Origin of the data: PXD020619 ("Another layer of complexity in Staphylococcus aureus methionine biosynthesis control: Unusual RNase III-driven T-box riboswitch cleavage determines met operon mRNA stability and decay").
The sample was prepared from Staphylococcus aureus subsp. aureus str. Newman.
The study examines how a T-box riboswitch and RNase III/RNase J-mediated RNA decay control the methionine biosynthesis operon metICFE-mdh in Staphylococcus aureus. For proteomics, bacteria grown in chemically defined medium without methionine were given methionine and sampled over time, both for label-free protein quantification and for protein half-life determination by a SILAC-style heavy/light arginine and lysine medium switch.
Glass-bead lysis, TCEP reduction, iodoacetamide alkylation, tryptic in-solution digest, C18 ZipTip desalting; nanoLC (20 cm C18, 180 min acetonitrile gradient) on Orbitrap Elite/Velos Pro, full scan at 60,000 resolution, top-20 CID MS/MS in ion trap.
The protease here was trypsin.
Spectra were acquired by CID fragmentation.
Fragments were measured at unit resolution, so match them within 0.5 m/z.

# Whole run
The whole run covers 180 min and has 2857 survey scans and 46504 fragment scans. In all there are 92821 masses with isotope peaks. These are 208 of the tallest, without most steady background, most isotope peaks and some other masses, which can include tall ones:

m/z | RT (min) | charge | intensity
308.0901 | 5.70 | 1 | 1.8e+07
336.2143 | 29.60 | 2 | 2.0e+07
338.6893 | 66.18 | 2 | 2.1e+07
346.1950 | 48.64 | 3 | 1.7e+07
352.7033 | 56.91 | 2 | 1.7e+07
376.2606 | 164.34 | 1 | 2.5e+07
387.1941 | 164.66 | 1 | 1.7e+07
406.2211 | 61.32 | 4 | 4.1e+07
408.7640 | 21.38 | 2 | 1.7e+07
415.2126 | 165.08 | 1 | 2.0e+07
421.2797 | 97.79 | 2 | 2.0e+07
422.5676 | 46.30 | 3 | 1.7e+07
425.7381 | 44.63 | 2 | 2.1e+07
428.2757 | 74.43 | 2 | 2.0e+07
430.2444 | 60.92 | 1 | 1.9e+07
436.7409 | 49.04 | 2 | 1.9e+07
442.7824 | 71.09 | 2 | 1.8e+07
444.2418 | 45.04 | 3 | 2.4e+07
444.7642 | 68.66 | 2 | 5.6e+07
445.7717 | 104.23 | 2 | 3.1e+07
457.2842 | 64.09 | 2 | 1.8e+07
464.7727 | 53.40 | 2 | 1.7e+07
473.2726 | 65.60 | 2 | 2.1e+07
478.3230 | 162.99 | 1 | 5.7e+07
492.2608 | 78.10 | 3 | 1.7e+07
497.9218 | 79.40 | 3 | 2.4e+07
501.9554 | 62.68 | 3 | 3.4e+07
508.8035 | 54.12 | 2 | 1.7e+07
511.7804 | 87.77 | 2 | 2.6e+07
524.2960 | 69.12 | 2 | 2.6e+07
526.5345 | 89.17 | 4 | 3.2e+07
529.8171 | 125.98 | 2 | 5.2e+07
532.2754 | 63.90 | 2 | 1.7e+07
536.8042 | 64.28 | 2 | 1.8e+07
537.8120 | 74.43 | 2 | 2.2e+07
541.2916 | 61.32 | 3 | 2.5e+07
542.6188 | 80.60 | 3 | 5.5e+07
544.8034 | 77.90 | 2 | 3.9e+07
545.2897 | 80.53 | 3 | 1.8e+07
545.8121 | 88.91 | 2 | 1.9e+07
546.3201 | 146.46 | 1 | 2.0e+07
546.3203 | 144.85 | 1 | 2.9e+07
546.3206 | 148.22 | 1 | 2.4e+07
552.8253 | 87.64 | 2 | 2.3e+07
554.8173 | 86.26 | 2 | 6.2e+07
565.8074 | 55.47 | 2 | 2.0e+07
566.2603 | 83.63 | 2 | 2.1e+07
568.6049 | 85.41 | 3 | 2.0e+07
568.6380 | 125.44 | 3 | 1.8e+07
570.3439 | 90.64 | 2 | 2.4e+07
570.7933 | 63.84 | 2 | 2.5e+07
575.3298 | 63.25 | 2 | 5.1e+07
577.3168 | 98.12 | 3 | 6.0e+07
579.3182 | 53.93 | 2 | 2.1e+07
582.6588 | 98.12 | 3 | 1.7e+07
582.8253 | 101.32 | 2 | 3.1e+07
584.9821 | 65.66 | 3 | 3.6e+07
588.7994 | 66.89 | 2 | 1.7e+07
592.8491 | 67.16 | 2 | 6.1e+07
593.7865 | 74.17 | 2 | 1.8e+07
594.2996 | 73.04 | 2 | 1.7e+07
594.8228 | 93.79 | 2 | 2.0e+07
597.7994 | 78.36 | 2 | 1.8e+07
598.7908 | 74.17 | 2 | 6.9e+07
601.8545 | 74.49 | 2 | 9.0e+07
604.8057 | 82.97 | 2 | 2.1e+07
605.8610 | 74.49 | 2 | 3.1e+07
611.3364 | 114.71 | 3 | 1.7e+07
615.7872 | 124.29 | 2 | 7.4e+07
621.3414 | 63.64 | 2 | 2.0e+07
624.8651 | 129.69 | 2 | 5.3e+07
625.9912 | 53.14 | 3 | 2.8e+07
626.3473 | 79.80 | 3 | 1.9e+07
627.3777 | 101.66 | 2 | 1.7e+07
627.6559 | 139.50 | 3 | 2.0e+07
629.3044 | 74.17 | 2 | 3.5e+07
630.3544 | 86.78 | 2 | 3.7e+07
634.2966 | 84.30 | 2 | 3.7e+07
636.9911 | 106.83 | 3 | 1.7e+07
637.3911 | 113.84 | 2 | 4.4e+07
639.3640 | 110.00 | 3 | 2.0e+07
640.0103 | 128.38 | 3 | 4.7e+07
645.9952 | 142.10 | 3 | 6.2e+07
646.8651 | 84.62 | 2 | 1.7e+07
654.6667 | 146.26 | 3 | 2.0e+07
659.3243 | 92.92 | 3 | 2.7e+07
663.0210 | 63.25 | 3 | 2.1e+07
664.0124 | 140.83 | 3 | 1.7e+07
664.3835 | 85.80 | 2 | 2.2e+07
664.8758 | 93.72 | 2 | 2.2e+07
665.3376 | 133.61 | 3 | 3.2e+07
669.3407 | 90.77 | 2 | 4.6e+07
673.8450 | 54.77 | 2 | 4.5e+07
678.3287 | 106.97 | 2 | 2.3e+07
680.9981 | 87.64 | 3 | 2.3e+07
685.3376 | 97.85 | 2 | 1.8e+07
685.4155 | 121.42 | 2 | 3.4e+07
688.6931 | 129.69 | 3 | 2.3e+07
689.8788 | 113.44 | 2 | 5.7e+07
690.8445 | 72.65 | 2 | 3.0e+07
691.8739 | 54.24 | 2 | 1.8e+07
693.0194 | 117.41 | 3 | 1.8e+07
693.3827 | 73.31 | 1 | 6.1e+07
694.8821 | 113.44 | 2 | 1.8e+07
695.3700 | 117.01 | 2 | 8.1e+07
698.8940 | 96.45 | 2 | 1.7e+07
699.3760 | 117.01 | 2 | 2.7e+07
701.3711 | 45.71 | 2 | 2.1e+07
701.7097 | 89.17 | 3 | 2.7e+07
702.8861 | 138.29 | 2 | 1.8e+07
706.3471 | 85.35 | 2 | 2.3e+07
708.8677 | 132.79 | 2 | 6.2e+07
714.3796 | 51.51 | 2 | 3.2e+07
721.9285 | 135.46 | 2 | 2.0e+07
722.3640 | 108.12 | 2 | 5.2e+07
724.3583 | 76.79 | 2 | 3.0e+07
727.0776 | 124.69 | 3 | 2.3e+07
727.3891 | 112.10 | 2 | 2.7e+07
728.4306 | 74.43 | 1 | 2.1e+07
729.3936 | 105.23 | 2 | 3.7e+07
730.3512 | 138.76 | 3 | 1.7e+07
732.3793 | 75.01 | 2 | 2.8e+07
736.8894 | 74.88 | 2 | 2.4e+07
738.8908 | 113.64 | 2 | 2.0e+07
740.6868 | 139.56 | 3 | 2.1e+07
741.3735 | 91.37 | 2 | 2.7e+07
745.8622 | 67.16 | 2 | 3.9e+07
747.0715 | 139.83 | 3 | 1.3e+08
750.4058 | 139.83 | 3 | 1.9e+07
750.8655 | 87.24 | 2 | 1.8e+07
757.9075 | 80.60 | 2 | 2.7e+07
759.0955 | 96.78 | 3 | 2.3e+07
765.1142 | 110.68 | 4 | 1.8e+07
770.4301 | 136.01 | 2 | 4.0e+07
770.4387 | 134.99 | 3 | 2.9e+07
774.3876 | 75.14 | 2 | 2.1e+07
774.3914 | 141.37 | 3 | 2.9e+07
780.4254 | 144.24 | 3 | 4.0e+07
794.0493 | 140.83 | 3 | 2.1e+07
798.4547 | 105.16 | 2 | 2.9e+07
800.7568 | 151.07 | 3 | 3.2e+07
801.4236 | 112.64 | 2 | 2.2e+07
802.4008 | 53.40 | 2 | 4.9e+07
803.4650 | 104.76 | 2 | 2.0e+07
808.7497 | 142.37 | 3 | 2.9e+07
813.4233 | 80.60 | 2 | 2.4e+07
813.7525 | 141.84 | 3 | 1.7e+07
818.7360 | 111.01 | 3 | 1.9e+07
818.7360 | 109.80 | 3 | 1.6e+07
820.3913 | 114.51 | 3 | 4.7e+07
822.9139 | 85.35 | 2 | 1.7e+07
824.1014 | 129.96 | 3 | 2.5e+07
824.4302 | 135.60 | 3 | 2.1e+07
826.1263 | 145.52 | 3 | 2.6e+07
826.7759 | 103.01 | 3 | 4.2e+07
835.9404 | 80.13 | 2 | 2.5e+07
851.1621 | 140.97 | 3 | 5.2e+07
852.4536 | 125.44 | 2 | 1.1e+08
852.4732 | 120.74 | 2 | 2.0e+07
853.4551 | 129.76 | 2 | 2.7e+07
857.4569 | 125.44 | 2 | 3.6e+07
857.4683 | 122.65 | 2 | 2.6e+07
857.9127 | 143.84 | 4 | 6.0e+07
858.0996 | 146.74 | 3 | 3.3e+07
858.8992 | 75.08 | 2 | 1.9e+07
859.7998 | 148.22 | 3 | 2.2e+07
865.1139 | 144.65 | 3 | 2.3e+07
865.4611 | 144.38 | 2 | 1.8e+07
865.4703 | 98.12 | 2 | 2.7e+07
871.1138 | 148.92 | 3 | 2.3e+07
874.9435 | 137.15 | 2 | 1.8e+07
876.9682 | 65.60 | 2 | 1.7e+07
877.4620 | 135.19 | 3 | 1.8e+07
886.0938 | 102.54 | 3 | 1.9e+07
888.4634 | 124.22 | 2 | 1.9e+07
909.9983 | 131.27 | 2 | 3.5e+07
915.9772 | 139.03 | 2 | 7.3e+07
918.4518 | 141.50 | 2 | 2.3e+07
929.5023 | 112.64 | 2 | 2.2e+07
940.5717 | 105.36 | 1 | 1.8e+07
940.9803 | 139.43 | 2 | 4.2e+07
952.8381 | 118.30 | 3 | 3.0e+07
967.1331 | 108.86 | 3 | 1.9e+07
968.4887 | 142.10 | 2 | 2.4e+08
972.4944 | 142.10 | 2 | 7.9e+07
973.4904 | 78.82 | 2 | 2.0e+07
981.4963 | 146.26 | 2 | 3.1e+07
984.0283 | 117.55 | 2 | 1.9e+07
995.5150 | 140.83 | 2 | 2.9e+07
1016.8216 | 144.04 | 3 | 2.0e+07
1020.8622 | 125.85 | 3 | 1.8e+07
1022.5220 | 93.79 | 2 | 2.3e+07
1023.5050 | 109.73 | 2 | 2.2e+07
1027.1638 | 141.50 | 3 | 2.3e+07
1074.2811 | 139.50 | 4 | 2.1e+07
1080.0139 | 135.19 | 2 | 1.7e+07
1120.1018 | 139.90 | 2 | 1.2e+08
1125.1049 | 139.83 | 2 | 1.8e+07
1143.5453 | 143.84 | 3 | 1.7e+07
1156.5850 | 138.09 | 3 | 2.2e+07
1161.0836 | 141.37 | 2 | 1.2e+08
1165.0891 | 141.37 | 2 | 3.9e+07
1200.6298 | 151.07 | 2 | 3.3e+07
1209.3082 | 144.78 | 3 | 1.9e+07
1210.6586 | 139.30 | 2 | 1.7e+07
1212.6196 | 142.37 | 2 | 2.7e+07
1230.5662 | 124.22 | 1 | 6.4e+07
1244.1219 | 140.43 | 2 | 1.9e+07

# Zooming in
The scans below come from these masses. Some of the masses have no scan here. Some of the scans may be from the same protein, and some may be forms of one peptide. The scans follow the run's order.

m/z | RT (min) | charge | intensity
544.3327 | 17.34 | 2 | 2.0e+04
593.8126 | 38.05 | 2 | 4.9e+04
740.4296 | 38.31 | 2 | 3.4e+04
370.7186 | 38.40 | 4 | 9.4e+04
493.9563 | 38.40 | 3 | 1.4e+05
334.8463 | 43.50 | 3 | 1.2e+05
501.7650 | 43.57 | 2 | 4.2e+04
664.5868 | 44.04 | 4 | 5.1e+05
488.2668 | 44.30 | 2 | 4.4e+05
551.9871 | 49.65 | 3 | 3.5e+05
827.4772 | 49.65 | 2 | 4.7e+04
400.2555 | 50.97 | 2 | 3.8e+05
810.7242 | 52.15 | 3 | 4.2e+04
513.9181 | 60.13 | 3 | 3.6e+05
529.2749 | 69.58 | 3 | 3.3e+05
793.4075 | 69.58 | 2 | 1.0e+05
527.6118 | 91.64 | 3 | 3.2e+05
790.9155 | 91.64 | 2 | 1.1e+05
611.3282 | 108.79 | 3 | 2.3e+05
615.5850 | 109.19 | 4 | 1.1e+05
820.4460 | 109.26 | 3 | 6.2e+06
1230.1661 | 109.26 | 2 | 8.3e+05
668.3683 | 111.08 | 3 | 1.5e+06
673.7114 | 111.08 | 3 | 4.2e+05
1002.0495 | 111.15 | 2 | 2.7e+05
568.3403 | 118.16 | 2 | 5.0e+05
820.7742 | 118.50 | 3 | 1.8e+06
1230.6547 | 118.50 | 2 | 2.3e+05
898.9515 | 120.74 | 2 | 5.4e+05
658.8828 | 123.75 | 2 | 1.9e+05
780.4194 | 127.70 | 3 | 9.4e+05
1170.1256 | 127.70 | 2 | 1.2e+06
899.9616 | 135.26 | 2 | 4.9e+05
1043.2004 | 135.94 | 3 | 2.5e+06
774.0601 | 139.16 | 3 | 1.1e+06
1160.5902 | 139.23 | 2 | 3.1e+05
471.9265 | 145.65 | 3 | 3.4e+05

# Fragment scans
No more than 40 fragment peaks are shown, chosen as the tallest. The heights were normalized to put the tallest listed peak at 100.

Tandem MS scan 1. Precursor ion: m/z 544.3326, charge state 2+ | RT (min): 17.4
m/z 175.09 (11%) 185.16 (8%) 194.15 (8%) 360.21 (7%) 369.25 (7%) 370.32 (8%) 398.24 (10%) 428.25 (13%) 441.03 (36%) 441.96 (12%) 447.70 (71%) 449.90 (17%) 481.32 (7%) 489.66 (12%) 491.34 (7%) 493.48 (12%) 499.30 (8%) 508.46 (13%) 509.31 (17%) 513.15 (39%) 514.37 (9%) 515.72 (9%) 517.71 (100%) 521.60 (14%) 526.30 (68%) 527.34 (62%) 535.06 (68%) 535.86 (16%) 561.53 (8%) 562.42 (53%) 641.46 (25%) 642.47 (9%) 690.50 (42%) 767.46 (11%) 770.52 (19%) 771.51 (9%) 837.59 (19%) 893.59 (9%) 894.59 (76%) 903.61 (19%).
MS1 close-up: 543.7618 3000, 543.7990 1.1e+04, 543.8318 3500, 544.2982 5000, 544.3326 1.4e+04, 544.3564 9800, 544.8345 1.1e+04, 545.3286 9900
Explained peaks: y1 = 185.16, y5 = 562.42, y6 = 690.50, y7 = 837.59, y8 = 894.59, y8^2 = 447.70, b2 = 194.15, b4 = 398.24, b5 = 526.30, b8 = 767.46, b9 = 903.61, b5-NH3 = 509.31, a4 = 370.32, precursor-H2O^2 = 535.06
Best hit: GK(+8)GFQGAIK(+8)R(+10)
Probability correct: 99%
From: Large ribosomal subunit protein uL3 (rplC, A6QJ92)

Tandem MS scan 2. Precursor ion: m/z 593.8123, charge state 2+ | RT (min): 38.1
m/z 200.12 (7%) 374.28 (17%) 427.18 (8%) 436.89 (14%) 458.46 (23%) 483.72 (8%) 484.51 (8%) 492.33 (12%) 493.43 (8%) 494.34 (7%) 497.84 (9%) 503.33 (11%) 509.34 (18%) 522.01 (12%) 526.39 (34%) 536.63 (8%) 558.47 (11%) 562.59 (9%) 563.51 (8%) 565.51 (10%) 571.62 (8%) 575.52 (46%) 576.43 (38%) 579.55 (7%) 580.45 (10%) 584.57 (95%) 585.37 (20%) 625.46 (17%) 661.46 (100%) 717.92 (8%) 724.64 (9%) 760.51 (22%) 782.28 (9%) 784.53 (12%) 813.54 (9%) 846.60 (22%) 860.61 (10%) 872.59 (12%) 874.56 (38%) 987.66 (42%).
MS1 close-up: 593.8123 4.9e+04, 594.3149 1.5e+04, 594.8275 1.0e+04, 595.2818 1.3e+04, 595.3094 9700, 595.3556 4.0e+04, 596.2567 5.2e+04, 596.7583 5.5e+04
Explained peaks: y3 = 374.28, y4 = 503.33, y6 = 661.46, y7 = 760.51, y8 = 874.56, y9 = 987.66, y10^2 = 558.47, b2 = 200.12, b4 = 427.18, b5 = 526.39, b8 = 813.54, b5-NH3 = 509.34, b6-H2O = 579.55, b6-NH3 = 580.45, precursor-H2O^2 = 584.57
Best hit: AQLNVASEAQR
Probability correct: 99%
From: Phosphosugar-binding transcriptional regulator (NWMN_2225, A0A0H3KA39)

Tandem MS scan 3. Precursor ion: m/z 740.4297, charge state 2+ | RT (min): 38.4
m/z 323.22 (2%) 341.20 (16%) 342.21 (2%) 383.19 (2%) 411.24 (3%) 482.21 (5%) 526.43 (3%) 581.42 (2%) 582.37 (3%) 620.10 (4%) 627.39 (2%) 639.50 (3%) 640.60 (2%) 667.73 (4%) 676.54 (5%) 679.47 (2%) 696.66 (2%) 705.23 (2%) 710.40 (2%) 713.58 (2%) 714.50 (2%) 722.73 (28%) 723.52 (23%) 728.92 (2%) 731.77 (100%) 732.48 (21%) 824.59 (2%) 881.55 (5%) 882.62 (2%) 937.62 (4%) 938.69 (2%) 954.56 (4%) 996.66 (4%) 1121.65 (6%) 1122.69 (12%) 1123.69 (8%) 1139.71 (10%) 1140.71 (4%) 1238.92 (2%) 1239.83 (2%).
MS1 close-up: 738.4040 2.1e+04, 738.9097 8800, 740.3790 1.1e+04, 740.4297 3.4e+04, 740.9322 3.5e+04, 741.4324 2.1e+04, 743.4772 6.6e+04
Explained peaks: y3 = 341.20, y5 = 526.43, y6 = 639.50, y8 = 881.55, y9 = 996.66, y11 = 1238.92, y11^2 = 620.10, y12^2 = 676.54, b8 = 954.56, b10 = 1139.71, y3-H2O = 323.22, b5-H2O = 581.42, b5-NH3 = 582.37, b6-H2O = 710.40, b8-NH3 = 937.62, b10-H2O = 1121.65, b10-NH3 = 1122.69, precursor-H2O^2 = 731.77, y8 13C = 882.62, b8-NH3 13C = 938.69, b10-NH3 13C = 1123.69, b10 13C = 1140.71, y11 13C = 1239.83
Best hit: QINKDELIGKPPK
Probability correct: 99%
From: HPr kinase/phosphorylase (hprK, A6QF68)

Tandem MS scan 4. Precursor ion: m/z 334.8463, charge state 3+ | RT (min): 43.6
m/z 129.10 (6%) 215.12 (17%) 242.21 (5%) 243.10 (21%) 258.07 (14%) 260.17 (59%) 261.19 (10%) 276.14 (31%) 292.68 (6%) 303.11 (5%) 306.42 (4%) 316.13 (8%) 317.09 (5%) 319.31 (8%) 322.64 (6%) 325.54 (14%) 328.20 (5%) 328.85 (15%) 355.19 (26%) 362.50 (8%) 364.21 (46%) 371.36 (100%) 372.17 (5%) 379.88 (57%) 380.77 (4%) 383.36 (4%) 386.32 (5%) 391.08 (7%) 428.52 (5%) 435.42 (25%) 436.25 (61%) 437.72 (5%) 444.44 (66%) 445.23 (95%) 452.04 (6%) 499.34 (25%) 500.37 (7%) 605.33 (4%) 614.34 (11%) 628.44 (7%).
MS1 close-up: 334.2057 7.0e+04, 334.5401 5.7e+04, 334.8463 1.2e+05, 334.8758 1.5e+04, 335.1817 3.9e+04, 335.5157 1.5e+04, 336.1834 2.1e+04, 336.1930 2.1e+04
Explained peaks: y2 = 276.14, y3 = 391.08, y5 = 605.33, y5^2 = 303.11, y7^2 = 445.23, b4 = 499.34, b6^2 = 364.21, y1-H2O = 129.10, y2-H2O = 258.07, b2-H2O = 243.10, b6-H2O^2 = 355.19, precursor-H2O^3 = 328.85, b4 13C = 500.37
Best hit: LFHTLDEK
Probability correct: 99%
From: Uncharacterized protein (NWMN_1606, A0A0H3KH13)

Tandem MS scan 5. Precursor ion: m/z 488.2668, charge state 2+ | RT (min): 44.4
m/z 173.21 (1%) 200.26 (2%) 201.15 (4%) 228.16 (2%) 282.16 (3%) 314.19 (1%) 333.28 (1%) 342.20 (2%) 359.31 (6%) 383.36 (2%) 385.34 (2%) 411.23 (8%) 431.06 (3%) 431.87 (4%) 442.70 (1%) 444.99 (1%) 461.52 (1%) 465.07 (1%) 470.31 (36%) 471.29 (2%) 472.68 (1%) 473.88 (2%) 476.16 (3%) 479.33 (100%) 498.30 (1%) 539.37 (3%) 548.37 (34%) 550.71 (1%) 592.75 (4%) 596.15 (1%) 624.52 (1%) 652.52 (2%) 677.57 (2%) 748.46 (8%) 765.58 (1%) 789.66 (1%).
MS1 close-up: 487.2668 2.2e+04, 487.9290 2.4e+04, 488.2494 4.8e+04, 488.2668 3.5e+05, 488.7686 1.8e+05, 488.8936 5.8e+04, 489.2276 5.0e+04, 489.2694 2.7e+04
Explained peaks: none
Best hit: no peptide assigned

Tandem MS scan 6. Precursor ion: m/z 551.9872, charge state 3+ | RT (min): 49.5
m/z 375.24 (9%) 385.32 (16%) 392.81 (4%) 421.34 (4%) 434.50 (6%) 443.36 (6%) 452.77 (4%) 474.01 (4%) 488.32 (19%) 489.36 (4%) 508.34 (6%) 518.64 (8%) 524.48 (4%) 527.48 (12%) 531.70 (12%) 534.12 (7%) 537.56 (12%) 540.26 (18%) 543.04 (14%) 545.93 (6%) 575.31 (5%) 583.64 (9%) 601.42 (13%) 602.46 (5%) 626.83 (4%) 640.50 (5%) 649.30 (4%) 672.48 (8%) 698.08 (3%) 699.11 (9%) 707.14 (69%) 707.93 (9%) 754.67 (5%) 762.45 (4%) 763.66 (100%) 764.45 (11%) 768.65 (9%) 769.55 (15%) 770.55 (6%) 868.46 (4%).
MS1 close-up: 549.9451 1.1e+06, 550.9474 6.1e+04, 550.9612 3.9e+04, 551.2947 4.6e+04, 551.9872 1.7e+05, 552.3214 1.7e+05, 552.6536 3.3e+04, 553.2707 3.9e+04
Explained peaks: y3 = 375.24, y4 = 488.32, y5 = 601.42, y6 = 672.48, y7 = 769.55, y7^2 = 385.32, y11^2 = 626.83, y12^2 = 707.14, y13^2 = 763.66, b6^2 = 392.81, b7^2 = 443.36, b9^2 = 527.48, b11^2 = 640.50, b7-NH3 = 868.46, y4 13C = 489.36, y5 13C = 602.46, y7 13C = 770.55
Best hit: KLC(cam)RPETPAIIVTR
Probability correct: 99%
From: HPr kinase/phosphorylase (hprK, A6QF68)

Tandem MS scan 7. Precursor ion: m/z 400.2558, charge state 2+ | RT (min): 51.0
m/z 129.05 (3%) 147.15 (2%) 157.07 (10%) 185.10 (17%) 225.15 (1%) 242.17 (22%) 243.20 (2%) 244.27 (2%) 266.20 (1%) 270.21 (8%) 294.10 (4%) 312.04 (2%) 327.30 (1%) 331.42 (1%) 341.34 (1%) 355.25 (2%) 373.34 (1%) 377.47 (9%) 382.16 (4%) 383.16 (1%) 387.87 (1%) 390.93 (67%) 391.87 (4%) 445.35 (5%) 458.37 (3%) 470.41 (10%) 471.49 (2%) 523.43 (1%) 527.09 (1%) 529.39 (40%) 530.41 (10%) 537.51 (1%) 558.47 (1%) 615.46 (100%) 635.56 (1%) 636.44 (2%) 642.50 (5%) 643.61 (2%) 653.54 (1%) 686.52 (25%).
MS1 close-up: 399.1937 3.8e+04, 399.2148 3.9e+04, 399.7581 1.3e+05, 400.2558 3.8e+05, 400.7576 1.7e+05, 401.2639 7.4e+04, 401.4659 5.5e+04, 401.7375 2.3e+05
Explained peaks: y4 = 445.35, y6 = 615.46, y7 = 686.52, b2 = 185.10, b3 = 242.17, y1-H2O = 129.05, b7-NH3 = 636.44, a2 = 157.07, precursor-H2O^2 = 390.93
Best hit: IAGLNAIK
Probability correct: 99%
From: Ribulose-phosphate 3-epimerase (rpe, A0A0H3K7Q8)

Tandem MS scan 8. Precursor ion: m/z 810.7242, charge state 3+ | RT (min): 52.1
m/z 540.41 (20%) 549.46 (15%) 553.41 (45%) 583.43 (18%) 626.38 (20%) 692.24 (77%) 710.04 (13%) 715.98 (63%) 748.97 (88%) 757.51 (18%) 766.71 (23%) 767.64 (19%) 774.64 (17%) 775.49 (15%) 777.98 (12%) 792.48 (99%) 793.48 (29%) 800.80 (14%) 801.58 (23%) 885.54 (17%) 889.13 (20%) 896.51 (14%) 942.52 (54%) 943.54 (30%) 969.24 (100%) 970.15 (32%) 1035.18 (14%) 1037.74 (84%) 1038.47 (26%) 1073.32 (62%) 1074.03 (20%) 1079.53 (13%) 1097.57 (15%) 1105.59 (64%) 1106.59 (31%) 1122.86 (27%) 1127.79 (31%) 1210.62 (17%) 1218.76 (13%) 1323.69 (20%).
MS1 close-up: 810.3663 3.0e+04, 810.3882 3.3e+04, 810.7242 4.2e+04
Explained peaks: none
Best hit: unidentified

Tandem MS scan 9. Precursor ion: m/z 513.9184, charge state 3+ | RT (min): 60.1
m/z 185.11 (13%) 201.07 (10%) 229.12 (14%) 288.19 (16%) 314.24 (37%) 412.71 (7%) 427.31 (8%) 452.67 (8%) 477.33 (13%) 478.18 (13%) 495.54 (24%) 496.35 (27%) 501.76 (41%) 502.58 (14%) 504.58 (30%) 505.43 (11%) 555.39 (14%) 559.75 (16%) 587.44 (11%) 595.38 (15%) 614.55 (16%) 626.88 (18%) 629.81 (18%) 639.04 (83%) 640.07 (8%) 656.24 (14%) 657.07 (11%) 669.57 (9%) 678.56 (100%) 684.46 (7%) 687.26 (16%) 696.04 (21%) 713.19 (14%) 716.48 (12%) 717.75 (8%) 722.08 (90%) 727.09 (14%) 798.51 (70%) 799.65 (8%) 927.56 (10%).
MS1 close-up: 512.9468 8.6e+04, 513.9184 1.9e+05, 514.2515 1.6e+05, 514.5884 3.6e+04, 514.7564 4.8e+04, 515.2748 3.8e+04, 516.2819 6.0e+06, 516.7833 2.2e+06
Explained peaks: y8 = 687.26, b4 = 314.24, b11^2 = 427.31, b13^2 = 504.58, b18^2 = 717.75, b15-H2O^2 = 587.44, a3 = 229.12
Best hit: QGAGAGGLIGAGPPSGEGS
Probability correct: 60%
From: Uncharacterized protein (QU38_01590, A0AA40JQ18), if the peptide is right

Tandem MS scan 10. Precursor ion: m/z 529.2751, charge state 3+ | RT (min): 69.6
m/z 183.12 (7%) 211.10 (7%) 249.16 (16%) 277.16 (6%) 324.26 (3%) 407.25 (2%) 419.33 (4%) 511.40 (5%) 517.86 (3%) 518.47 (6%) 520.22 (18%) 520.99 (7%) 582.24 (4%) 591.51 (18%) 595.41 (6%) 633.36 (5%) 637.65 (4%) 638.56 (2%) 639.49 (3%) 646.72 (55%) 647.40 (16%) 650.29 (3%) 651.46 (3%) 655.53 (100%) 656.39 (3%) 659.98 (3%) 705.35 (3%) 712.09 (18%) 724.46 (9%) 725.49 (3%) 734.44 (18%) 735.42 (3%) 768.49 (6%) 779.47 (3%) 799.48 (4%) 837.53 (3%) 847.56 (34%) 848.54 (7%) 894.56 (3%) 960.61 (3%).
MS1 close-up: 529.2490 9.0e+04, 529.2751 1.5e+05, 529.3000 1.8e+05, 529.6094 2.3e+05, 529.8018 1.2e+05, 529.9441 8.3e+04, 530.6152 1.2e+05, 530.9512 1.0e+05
Explained peaks: y5 = 639.49, y6 = 768.49, y10^2 = 591.51, y11^2 = 655.53, y12^2 = 712.09, b2 = 277.16, b6 = 705.35, b11^2 = 659.98, a2 = 249.16, y11-H2O^2 or y11-NH3^2 = 646.72
Best hit: YLQENGIESHFIK(+8)
Probability correct: 99%
From: Phosphoribosylaminoimidazole-succinocarboxamide synthase (purC, A6QFS5)

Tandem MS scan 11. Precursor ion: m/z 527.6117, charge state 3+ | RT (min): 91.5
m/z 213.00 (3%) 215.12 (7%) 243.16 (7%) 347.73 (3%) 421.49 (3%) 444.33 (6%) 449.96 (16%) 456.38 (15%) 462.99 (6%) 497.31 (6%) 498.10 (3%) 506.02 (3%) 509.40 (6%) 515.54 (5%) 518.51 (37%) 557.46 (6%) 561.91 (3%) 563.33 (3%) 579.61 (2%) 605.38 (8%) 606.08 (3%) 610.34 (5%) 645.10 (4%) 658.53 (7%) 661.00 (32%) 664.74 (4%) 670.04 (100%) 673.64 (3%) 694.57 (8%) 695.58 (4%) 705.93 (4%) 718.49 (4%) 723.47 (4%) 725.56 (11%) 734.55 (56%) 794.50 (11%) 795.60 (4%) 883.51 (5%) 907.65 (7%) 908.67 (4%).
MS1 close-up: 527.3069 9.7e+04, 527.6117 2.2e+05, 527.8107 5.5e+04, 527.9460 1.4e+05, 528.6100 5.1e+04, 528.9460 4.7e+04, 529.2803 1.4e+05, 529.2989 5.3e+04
Explained peaks: y4 = 456.38, y6 = 718.49, y9^2 = 561.91, y10^2 = 605.38, y11^2 = 670.04, b2 = 243.16, b8^2 = 506.02, b9^2 = 563.33, y11-H2O^2 = 661.00, y12-H2O^2 = 725.56, a2 = 215.12, y12^2 or b6 = 734.55
Best hit: IEESKFEFDPLVK
Probability correct: 99%
From: Capsular polysaccharide synthesis enzyme CapG (capG, A0A0H3K5M7)

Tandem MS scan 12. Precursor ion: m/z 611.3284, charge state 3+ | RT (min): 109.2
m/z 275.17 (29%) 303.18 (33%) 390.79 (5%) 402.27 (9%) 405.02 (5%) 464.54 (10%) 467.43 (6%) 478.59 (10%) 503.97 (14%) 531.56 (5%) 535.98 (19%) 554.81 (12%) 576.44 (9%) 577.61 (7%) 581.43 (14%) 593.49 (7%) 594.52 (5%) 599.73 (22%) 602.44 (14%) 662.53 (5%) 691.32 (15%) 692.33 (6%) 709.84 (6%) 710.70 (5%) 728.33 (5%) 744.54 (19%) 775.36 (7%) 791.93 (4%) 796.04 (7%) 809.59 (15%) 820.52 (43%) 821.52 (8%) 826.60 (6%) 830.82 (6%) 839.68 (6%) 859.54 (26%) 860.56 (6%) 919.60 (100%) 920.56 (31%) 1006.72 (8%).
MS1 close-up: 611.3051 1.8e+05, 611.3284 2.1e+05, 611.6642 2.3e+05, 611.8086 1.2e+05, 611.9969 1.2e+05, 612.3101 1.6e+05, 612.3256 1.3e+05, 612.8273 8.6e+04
Explained peaks: y4 = 467.43, y5 = 581.43, y6 = 744.54, y7 = 859.54, y8 = 1006.72, y8^2 = 503.97, y13^2 = 796.04, b7 = 826.60, b13^2 = 775.36, b14^2 = 839.68, b6-NH3 = 662.53, b7-NH3 = 809.59, b7-H2O^2 = 405.02, b8-H2O^2 = 478.59, b9-H2O^2 = 535.98, y7 13C = 860.56
Best hit: QLK(+8)PFGFFDYNALQK(+8)
Probability correct: 99%
From: Capsular polysaccharide synthesis enzyme CapG (capG, A0A0H3K5M7)

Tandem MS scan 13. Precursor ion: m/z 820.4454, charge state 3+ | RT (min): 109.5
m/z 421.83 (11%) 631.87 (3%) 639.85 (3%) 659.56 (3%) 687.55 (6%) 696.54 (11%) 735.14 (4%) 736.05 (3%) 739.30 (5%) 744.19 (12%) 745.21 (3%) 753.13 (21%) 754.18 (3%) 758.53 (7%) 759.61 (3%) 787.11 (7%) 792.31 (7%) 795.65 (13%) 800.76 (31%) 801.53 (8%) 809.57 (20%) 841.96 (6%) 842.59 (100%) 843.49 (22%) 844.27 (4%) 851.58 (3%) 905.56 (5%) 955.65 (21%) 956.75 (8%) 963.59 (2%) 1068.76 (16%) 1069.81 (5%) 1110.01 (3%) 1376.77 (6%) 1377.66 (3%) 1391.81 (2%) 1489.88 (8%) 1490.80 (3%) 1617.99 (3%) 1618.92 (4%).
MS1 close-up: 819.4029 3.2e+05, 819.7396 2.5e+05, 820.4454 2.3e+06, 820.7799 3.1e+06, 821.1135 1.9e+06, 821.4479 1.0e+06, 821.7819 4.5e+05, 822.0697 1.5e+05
Explained peaks: y8 = 842.59, y8^2 = 421.83, y9 = 955.65, y10 = 1068.76, y16^2 = 851.58, b6 = 659.56, b7 = 758.53, b8 = 905.56, b12^2 = 631.87, b13 = 1391.81, b13^2 = 696.54, b14^2 = 753.13, b15 = 1617.99, b15^2 = 809.57, b13-H2O^2 = 687.55, b14-H2O^2 = 744.19, b15-H2O^2 = 800.76, b7 13C = 759.61, y8 13C = 843.49, y9 13C = 956.75, y10 13C = 1069.81
Best hit: KIGMTQVFGENGELIPVTVVEAK
Probability correct: 90%
From: Large ribosomal subunit protein uL3 (rplC, A6QJ92)

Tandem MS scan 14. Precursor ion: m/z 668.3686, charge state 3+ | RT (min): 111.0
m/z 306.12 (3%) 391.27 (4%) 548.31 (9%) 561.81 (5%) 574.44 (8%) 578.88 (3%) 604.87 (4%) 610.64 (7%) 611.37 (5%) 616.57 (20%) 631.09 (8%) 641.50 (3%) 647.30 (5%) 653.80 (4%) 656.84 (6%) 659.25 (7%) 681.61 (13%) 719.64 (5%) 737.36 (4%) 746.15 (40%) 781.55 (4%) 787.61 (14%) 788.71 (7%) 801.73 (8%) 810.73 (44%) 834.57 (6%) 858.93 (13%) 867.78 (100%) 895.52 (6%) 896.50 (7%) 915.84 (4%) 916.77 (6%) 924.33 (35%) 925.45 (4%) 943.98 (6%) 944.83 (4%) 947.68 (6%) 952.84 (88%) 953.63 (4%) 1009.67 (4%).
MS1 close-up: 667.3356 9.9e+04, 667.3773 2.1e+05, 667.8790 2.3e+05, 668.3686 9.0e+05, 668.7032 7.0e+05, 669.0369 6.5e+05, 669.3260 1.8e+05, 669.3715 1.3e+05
Explained peaks: y6 = 719.64, y7 = 834.57, y8 = 947.68, y10^2 = 574.44, y11^2 = 631.09, y12^2 = 681.61, y13^2 = 746.15, y14^2 = 810.73, y15^2 = 867.78, y16^2 = 924.33, y16^3 = 616.57, y17^2 = 952.84, y14-H2O^2 = 801.73, y15-H2O^2 or y15-NH3^2 = 858.93
Best hit: VGLNEETLSILDTEITKK
Probability correct: 99%
From: HPr kinase/phosphorylase (hprK, A6QF68)

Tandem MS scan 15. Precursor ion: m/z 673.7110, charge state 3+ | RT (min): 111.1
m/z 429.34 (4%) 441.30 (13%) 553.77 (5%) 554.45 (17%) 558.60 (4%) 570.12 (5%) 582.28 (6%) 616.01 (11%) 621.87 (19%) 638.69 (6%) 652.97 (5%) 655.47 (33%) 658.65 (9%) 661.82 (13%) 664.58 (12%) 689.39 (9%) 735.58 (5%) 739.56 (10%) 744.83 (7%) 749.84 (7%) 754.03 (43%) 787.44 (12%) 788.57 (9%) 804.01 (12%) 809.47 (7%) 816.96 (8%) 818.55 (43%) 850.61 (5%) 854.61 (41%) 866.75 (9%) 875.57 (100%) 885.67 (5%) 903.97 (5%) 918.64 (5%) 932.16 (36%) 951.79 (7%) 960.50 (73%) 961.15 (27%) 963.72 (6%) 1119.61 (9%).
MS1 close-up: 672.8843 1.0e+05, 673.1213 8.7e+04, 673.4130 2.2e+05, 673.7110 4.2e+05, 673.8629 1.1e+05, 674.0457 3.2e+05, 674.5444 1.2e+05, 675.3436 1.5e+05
Compared with scan 14, the neutral mass is about 16.03 Da heavier. Moved by the same mass, divided by the ion's charge: that scan's y6 to 735.58, y7 to 850.61, y8 to 963.72, y10^2 to 582.28, y12^2 to 689.39.
Explained peaks: y6 = 735.58, y7 = 850.61, y8 = 963.72, y10^2 = 582.28, y12^2 = 689.39, y13^2 = 754.03, y14^2 = 818.55, y15^2 = 875.57, y16^2 = 932.16, y16^3 = 621.87, y17^2 = 960.50, y14-H2O^2 = 809.47, y15-H2O^2 = 866.75
Best hit: VGLNEETLSILDTEITK(+8)K(+8)
Probability correct: 99%
From: HPr kinase/phosphorylase (hprK, A6QF68)

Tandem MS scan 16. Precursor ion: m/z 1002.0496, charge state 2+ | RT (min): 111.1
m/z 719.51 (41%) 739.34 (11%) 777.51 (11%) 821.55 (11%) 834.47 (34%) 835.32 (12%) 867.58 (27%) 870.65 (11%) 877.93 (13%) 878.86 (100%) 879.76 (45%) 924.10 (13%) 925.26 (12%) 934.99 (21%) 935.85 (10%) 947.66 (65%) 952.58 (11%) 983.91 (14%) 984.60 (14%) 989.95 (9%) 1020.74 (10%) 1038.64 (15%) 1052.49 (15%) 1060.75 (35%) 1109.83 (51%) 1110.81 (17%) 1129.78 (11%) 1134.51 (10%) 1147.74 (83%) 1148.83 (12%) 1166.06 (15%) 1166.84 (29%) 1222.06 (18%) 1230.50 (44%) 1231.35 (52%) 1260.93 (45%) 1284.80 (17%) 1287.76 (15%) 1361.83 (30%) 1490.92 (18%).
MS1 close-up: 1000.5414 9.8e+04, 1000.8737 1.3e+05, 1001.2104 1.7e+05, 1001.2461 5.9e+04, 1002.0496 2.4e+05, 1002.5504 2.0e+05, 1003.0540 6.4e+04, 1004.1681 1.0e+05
The same neutral mass as scan 14, at another charge and at about the same time. Shared peaks include scan 14's y6, y7, y8, y15^2, y16^2 and y17^2.
Explained peaks: y6 = 719.51, y7 = 834.47, y8 = 947.66, y9 = 1060.75, y10 = 1147.74, y11 = 1260.93, y12 = 1361.83, y13 = 1490.92, y15^2 = 867.58, y16^2 = 924.10, y17^2 = 952.58, b12 = 1284.80, y10-H2O = 1129.78, b10-H2O = 1038.64, y7 13C = 835.32, y10 13C = 1148.83
Best hit: VGLNEETLSILDTEITKK
Probability correct: 99%
From: HPr kinase/phosphorylase (hprK, A6QF68)

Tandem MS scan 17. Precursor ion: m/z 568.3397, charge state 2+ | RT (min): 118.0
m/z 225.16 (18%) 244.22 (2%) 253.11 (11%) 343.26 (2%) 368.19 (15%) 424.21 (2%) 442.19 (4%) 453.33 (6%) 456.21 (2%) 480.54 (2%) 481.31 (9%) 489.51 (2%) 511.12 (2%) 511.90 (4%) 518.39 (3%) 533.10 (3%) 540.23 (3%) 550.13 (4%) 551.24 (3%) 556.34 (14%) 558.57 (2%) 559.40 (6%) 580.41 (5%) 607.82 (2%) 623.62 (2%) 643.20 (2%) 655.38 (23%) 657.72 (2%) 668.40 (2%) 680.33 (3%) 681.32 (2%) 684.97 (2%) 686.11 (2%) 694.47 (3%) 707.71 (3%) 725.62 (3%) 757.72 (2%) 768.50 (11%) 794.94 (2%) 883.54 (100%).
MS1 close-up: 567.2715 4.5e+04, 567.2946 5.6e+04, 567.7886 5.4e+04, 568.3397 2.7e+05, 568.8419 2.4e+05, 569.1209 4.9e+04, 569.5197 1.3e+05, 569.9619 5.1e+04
Explained peaks: y2 = 244.22, y5 = 556.34, y6 = 655.38, y7 = 768.50, y8 = 883.54, b2 = 253.11, b3 = 368.19, b4 = 481.31, b5 = 580.41, b6 = 694.47, a2 = 225.16, a4 = 453.33, precursor-H2O^2 = 559.40
Best hit: (+26)-LIDIVNPTPK
Probability correct: 75%
From: Small ribosomal subunit protein uS10 (rpsJ, A6QJ93), if the peptide is right

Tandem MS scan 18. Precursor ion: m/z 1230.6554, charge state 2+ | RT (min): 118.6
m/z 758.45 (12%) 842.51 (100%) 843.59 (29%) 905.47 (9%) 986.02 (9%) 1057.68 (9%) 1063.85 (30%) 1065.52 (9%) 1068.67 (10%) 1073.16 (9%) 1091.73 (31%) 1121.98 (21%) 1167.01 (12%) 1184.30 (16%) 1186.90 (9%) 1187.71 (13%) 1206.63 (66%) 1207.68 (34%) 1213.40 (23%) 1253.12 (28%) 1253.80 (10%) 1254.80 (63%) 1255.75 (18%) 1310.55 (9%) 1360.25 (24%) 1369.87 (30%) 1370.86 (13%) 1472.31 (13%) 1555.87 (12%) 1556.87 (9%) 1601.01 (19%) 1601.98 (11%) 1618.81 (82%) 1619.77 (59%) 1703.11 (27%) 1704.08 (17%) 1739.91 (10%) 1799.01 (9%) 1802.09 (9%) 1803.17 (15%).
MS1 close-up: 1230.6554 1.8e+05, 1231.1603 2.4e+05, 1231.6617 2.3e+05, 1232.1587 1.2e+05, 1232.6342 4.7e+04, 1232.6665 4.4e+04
Against scan 13, the neutral mass is about 0.98 Da heavier. The peaks in common include that scan's b7, b8, y8 and y10.
Explained peaks: y8 = 842.51, y10 = 1068.67, y12 = 1254.80, y13 = 1369.87, y15 = 1555.87, y16 = 1703.11, y17 = 1802.09, y22^2 = 1167.01, b7 = 758.45, b8 = 905.47, b10 = 1091.73, b11 = 1206.63, b15 = 1618.81, b20^2 = 1057.68, y8 13C = 843.59, b11 13C = 1207.68, y12 13C = 1255.75, y13 13C = 1370.86, y15 13C = 1556.87, b15 13C = 1619.77, y16 13C = 1704.08
Best hit: KIGMTQVFGEN(deam)GELIPVTVVEAK
Probability correct: 90%
From: Large ribosomal subunit protein uL3 (rplC, A6QJ92)

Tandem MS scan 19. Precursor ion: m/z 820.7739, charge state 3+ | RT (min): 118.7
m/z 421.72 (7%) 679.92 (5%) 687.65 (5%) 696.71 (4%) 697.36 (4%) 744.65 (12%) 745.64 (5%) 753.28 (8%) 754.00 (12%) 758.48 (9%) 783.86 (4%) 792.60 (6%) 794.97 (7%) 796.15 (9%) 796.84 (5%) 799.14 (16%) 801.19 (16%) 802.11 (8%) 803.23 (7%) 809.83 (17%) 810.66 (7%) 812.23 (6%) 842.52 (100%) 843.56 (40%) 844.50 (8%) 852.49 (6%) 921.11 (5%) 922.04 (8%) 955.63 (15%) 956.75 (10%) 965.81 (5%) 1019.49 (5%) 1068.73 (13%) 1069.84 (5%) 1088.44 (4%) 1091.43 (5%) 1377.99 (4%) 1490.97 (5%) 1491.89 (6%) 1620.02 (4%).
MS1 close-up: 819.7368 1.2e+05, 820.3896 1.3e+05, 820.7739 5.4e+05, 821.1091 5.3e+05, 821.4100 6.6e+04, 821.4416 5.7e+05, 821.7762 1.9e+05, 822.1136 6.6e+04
Same neutral mass as scan 18, at another charge and at about the same time. Recurring here: that scan's b7, y8 and y10.
Explained peaks: y8 = 842.52, y8^2 = 421.72, y9 = 955.63, y10 = 1068.73, y18^2 = 965.81, b7 = 758.48, b14^2 = 753.28, b15^2 = 809.83, b14-H2O^2 = 744.65, b15-H2O^2 = 801.19, y8 13C = 843.56, y9 13C = 956.75, y10 13C = 1069.84
Best hit: KIGMTQVFGEN(deam)GELIPVTVVEAK
Probability correct: 85%
From: Large ribosomal subunit protein uL3 (rplC, A6QJ92)

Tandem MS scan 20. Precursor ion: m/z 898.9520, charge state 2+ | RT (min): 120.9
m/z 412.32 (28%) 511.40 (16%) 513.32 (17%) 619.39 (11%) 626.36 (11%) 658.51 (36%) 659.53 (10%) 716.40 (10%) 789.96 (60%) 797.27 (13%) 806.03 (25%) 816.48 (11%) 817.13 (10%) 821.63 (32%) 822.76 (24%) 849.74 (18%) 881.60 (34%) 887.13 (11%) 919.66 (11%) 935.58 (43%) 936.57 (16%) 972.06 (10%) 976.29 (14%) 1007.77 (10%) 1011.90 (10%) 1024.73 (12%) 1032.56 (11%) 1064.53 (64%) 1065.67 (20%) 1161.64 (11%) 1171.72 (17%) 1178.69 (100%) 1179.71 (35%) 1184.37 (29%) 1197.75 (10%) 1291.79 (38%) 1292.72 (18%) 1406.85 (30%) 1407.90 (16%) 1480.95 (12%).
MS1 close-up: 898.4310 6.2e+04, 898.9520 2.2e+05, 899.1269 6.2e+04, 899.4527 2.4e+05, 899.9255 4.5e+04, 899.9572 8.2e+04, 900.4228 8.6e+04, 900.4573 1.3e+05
Explained peaks: y4 = 412.32, y5 = 511.40, y6 = 658.51, y7 = 821.63, y8 = 935.58, y9 = 1064.53, y10 = 1178.69, y11 = 1291.79, y12 = 1406.85, y14^2 = 806.03, y15^2 = 849.74, b6 = 619.39, y10-NH3 = 1161.64, b7-NH3 = 716.40, y6 13C = 659.53, y8 13C = 936.57, y9 13C = 1065.67, y10 13C = 1179.71, y11 13C = 1292.72, y12 13C = 1407.90
Best hit: VSGFDLNENYFVSGLK(+8)
Probability correct: 99%
From: Phosphoribosylamine--glycine ligase (purD, P65895)

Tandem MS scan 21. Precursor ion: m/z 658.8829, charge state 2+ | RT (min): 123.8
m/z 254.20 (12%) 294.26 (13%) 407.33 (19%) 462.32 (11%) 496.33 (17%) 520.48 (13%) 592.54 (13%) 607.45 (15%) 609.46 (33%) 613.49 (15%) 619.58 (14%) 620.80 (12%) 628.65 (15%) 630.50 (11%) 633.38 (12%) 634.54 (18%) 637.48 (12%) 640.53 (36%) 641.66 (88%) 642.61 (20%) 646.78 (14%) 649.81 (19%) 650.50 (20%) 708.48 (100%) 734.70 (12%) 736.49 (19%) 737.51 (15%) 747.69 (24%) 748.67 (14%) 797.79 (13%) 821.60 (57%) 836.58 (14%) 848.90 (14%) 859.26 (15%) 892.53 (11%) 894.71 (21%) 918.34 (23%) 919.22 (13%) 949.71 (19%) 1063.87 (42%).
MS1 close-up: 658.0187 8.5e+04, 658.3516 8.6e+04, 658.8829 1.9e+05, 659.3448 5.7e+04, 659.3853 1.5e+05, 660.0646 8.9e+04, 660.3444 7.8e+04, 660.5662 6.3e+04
Explained peaks: y2 = 294.26, y3 = 407.33, y4 = 520.48, y5 = 607.45, y6 = 708.48, y7 = 821.60, y8 = 949.71, y9 = 1063.87, b2 = 254.20, b4 = 496.33, b5 = 609.46, b8-H2O = 892.53, precursor-H2O^2 = 649.81
Best hit: (+26)-LNNQITSIIFK
Probability correct: 75%
From: Phosphoribosylaminoimidazole-succinocarboxamide synthase (purC, A6QFS5), if the peptide is right

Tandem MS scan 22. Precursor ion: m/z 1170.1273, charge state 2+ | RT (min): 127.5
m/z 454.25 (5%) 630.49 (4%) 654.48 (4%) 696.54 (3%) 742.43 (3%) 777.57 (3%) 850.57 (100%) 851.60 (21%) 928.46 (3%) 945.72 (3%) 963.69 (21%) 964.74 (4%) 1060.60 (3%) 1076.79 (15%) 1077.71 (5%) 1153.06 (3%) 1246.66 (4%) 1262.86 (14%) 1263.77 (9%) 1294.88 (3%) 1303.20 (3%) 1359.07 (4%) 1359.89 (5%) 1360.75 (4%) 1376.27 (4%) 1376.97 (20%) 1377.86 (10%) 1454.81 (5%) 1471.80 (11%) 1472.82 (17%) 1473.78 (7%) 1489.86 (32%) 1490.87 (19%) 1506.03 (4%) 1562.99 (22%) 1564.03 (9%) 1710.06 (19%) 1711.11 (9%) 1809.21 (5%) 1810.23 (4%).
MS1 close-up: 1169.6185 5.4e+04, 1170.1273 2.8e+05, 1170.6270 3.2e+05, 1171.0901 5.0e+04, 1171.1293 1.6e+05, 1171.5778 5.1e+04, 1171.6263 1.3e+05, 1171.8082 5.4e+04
Explained peaks: y4 = 454.25, y6 = 654.48, y8 = 850.57, y10 = 1076.79, y12 = 1262.86, y13 = 1376.97, y14 = 1506.03, y15 = 1562.99, y16 = 1710.06, y17 = 1809.21, b6 = 630.49, b7 = 777.57, b14 = 1489.86, b10-NH3 = 1060.60, b12-NH3 = 1246.66, b14-H2O = 1471.80, b14-NH3 = 1472.82, y9 or b9 = 963.69, y8 13C = 851.60, y13 13C = 1377.86, b14-NH3 13C = 1473.78, b14 13C = 1490.87, y15 13C = 1564.03, y16 13C = 1711.11, y17 13C = 1810.23
Best hit: IGMTQVFGENGELIPVTVVEAK(+8)
Probability correct: 99%
From: Large ribosomal subunit protein uL3 (rplC, A6QJ92)

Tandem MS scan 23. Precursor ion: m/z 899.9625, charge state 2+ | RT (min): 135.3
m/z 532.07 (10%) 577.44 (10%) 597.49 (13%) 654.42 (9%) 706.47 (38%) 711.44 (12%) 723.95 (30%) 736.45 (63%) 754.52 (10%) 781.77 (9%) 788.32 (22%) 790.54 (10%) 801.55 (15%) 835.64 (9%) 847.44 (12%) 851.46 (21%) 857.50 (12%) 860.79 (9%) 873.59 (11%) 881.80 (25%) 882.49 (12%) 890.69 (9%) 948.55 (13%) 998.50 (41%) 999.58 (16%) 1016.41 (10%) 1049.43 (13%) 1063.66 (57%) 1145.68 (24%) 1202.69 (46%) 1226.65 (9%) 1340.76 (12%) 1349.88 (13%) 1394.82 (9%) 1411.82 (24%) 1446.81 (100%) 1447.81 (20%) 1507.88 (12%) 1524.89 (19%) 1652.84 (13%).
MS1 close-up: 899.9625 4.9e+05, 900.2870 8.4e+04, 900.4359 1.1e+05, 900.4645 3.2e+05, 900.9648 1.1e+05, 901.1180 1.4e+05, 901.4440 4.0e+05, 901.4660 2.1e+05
Explained peaks: y6 = 736.45, y7 = 851.46, y8 = 998.50, y9 = 1145.68, y10 = 1202.69, y11 = 1349.88, y12 = 1446.81, y12^2 = 723.95, y13^2 = 788.32, b5 = 597.49, b6 = 654.42, b7 = 801.55, b8 = 948.55, b9 = 1063.66, b10 = 1226.65, b11 = 1340.76, b12 = 1411.82, b12^2 = 706.47, b13 = 1524.89, b14 = 1652.84, y14-H2O^2 = 835.64, b12-NH3 = 1394.82, b13-NH3 = 1507.88, y8 13C = 999.58, y12 13C = 1447.81
Best hit: (pyro)-QLKPFGFFDYNALQK
Probability correct: 99%
From: Capsular polysaccharide synthesis enzyme CapG (capG, A0A0H3K5M7)

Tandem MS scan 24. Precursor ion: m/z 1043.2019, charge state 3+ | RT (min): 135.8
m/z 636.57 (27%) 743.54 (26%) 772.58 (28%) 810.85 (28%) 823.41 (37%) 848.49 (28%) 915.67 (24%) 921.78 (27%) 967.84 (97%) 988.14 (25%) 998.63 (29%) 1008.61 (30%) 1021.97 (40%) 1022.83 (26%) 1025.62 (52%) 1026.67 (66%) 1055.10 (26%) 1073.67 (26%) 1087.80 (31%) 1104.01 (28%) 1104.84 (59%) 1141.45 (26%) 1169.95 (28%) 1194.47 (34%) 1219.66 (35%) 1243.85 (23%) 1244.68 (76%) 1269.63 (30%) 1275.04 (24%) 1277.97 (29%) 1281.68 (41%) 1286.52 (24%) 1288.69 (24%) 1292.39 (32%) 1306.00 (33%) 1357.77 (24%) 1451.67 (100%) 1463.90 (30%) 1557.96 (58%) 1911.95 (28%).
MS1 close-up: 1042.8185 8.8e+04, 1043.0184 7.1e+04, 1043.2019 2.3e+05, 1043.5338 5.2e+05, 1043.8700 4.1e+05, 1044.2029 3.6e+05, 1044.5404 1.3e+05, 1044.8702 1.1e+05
Explained peaks: none
Best hit: no reliable match

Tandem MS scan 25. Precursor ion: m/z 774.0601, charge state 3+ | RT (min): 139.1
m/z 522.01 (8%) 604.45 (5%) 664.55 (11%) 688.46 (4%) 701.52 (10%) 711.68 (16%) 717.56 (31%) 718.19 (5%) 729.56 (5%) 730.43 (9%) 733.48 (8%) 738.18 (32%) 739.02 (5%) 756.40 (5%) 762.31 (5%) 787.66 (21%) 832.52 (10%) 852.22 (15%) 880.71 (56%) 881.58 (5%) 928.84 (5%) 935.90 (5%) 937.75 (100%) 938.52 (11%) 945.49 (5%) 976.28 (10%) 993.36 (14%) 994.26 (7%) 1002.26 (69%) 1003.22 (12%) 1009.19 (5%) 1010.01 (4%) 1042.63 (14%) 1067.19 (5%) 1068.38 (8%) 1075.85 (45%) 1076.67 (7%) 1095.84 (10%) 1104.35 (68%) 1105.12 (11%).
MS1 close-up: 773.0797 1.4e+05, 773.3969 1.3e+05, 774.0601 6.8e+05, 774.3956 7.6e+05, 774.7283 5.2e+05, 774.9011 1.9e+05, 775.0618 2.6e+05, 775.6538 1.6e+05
Explained peaks: y4 = 604.45, y5 = 733.48, y6 = 832.52, y7 = 945.49, y8 = 1042.63, y8^2 = 522.01, y10^2 = 664.55, y11^2 = 738.18, y12^2 = 787.66, y13^2 = 852.22, y14^2 = 880.71, y15^2 = 937.75, y16^2 = 1002.26, y17^2 = 1075.85, y17^3 = 717.56, y18^2 = 1104.35, b12^2 = 688.46, b7-NH3 or y18-H2O^3 = 730.43, b9 or y16-H2O^2 = 993.36
Best hit: LGFENGEVFREPLVEFFYK
Probability correct: 99%
From: Phosphoribosylaminoimidazole-succinocarboxamide synthase (purC, A6QFS5)

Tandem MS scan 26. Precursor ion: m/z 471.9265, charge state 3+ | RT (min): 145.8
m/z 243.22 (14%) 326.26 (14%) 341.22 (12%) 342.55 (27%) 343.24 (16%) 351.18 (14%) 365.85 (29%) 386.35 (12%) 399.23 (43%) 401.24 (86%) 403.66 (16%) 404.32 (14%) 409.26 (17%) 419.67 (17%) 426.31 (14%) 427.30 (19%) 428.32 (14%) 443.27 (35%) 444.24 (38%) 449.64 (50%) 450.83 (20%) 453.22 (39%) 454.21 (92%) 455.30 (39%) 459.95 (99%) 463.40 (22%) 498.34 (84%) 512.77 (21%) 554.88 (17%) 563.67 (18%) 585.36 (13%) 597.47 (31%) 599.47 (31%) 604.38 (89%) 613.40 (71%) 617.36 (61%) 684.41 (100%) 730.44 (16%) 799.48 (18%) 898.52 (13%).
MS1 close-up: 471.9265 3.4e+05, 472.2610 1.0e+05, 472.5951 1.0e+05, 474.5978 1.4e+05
Explained peaks: y3 = 351.18, y4 = 498.34, y5 = 597.47, y6 = 684.41, y6^2 = 342.55, y7^2 = 399.23, y10^2 = 563.67, y11^2 = 613.40, b6 = 617.36, b7 = 730.44, b7^2 = 365.85, b8^2 = 409.26, y10-H2O^2 = 554.88, b8-H2O = 799.48, b9-H2O = 898.52
Best hit: STVSELLSVFGFK
Probability correct: 99%
From: Dephospho-CoA kinase (coaE, P63830)

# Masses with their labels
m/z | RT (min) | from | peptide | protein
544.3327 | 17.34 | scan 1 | GK(+8)GFQGAIK(+8)R(+10) | rplC
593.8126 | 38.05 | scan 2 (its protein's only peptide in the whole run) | AQLNVASEAQR | Phosphosugar-binding transcriptional regulator (A0A0H3KA39) (rests on one peptide)
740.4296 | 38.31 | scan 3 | QINKDELIGKPPK | hprK
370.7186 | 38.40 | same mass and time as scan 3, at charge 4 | QINKDELIGKPPK | hprK
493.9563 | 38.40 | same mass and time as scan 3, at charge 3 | QINKDELIGKPPK | hprK
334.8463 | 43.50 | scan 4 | LFHTLDEK | Uncharacterized protein (A0A0H3KH13)
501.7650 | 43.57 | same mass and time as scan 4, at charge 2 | LFHTLDEK | Uncharacterized protein (A0A0H3KH13)
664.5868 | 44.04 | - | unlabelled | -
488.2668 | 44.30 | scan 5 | unlabelled | -
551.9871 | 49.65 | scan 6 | KLC(cam)RPETPAIIVTR | hprK
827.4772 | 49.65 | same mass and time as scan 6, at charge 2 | KLC(cam)RPETPAIIVTR | hprK
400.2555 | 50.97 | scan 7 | IAGLNAIK | rpe
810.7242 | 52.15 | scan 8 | unlabelled | -
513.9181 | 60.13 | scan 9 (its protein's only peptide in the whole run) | QGAGAGGLIGAGPPSGEGS (uncertain) | Uncharacterized protein (A0AA40JQ18), if the peptide is right (rests on one peptide)
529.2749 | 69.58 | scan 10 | YLQENGIESHFIK(+8) | purC
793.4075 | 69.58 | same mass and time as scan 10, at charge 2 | YLQENGIESHFIK(+8) | purC
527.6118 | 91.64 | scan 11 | IEESKFEFDPLVK | capG
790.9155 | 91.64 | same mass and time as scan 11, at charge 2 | IEESKFEFDPLVK | capG
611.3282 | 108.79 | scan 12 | QLK(+8)PFGFFDYNALQK(+8) | capG
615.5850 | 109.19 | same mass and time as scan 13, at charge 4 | KIGMTQVFGENGELIPVTVVEAK | rplC
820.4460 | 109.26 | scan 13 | KIGMTQVFGENGELIPVTVVEAK | rplC
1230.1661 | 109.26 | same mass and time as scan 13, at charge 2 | KIGMTQVFGENGELIPVTVVEAK | rplC
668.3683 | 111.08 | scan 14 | VGLNEETLSILDTEITKK | hprK
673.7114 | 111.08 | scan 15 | VGLNEETLSILDTEITK(+8)K(+8) | hprK
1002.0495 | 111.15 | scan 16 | VGLNEETLSILDTEITKK | hprK
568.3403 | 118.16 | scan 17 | (+26)-LIDIVNPTPK (uncertain) | rpsJ, if the peptide is right
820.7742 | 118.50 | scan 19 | KIGMTQVFGEN(deam)GELIPVTVVEAK | rplC
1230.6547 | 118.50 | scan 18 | KIGMTQVFGEN(deam)GELIPVTVVEAK | rplC
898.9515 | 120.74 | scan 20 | VSGFDLNENYFVSGLK(+8) | purD
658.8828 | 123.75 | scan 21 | (+26)-LNNQITSIIFK (uncertain) | purC, if the peptide is right
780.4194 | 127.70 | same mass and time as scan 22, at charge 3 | IGMTQVFGENGELIPVTVVEAK(+8) | rplC
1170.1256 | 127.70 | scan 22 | IGMTQVFGENGELIPVTVVEAK(+8) | rplC
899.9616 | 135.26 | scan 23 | (pyro)-QLKPFGFFDYNALQK | capG
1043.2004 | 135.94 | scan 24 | unlabelled | -
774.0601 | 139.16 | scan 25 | LGFENGEVFREPLVEFFYK | purC
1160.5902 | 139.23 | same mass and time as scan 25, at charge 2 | LGFENGEVFREPLVEFFYK | purC
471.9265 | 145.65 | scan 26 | STVSELLSVFGFK | coaE

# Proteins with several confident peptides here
- Scans 1, 13, 18, 19 and 22: 3 peptides of Large ribosomal subunit protein uL3 (rplC, A6QJ92). These scans cover residues 9-31 and 124-133 of its 220 residues.
- Scans 3, 6, 14, 15 and 16: 3 peptides of HPr kinase/phosphorylase (hprK, A6QF68). These scans cover residues 75-88, 181-193 and 242-259 of its 310 residues.
- Scans 10 and 25: 2 peptides of Phosphoribosylaminoimidazole-succinocarboxamide synthase (purC, A6QFS5). These scans cover residues 57-69 and 102-120 of its 234 residues. Scan 21 may belong here too.
- Scans 11, 12 and 23: 2 peptides of Capsular polysaccharide synthesis enzyme CapG (capG, A0A0H3K5M7). These scans cover residues 246-273 of its 374 residues.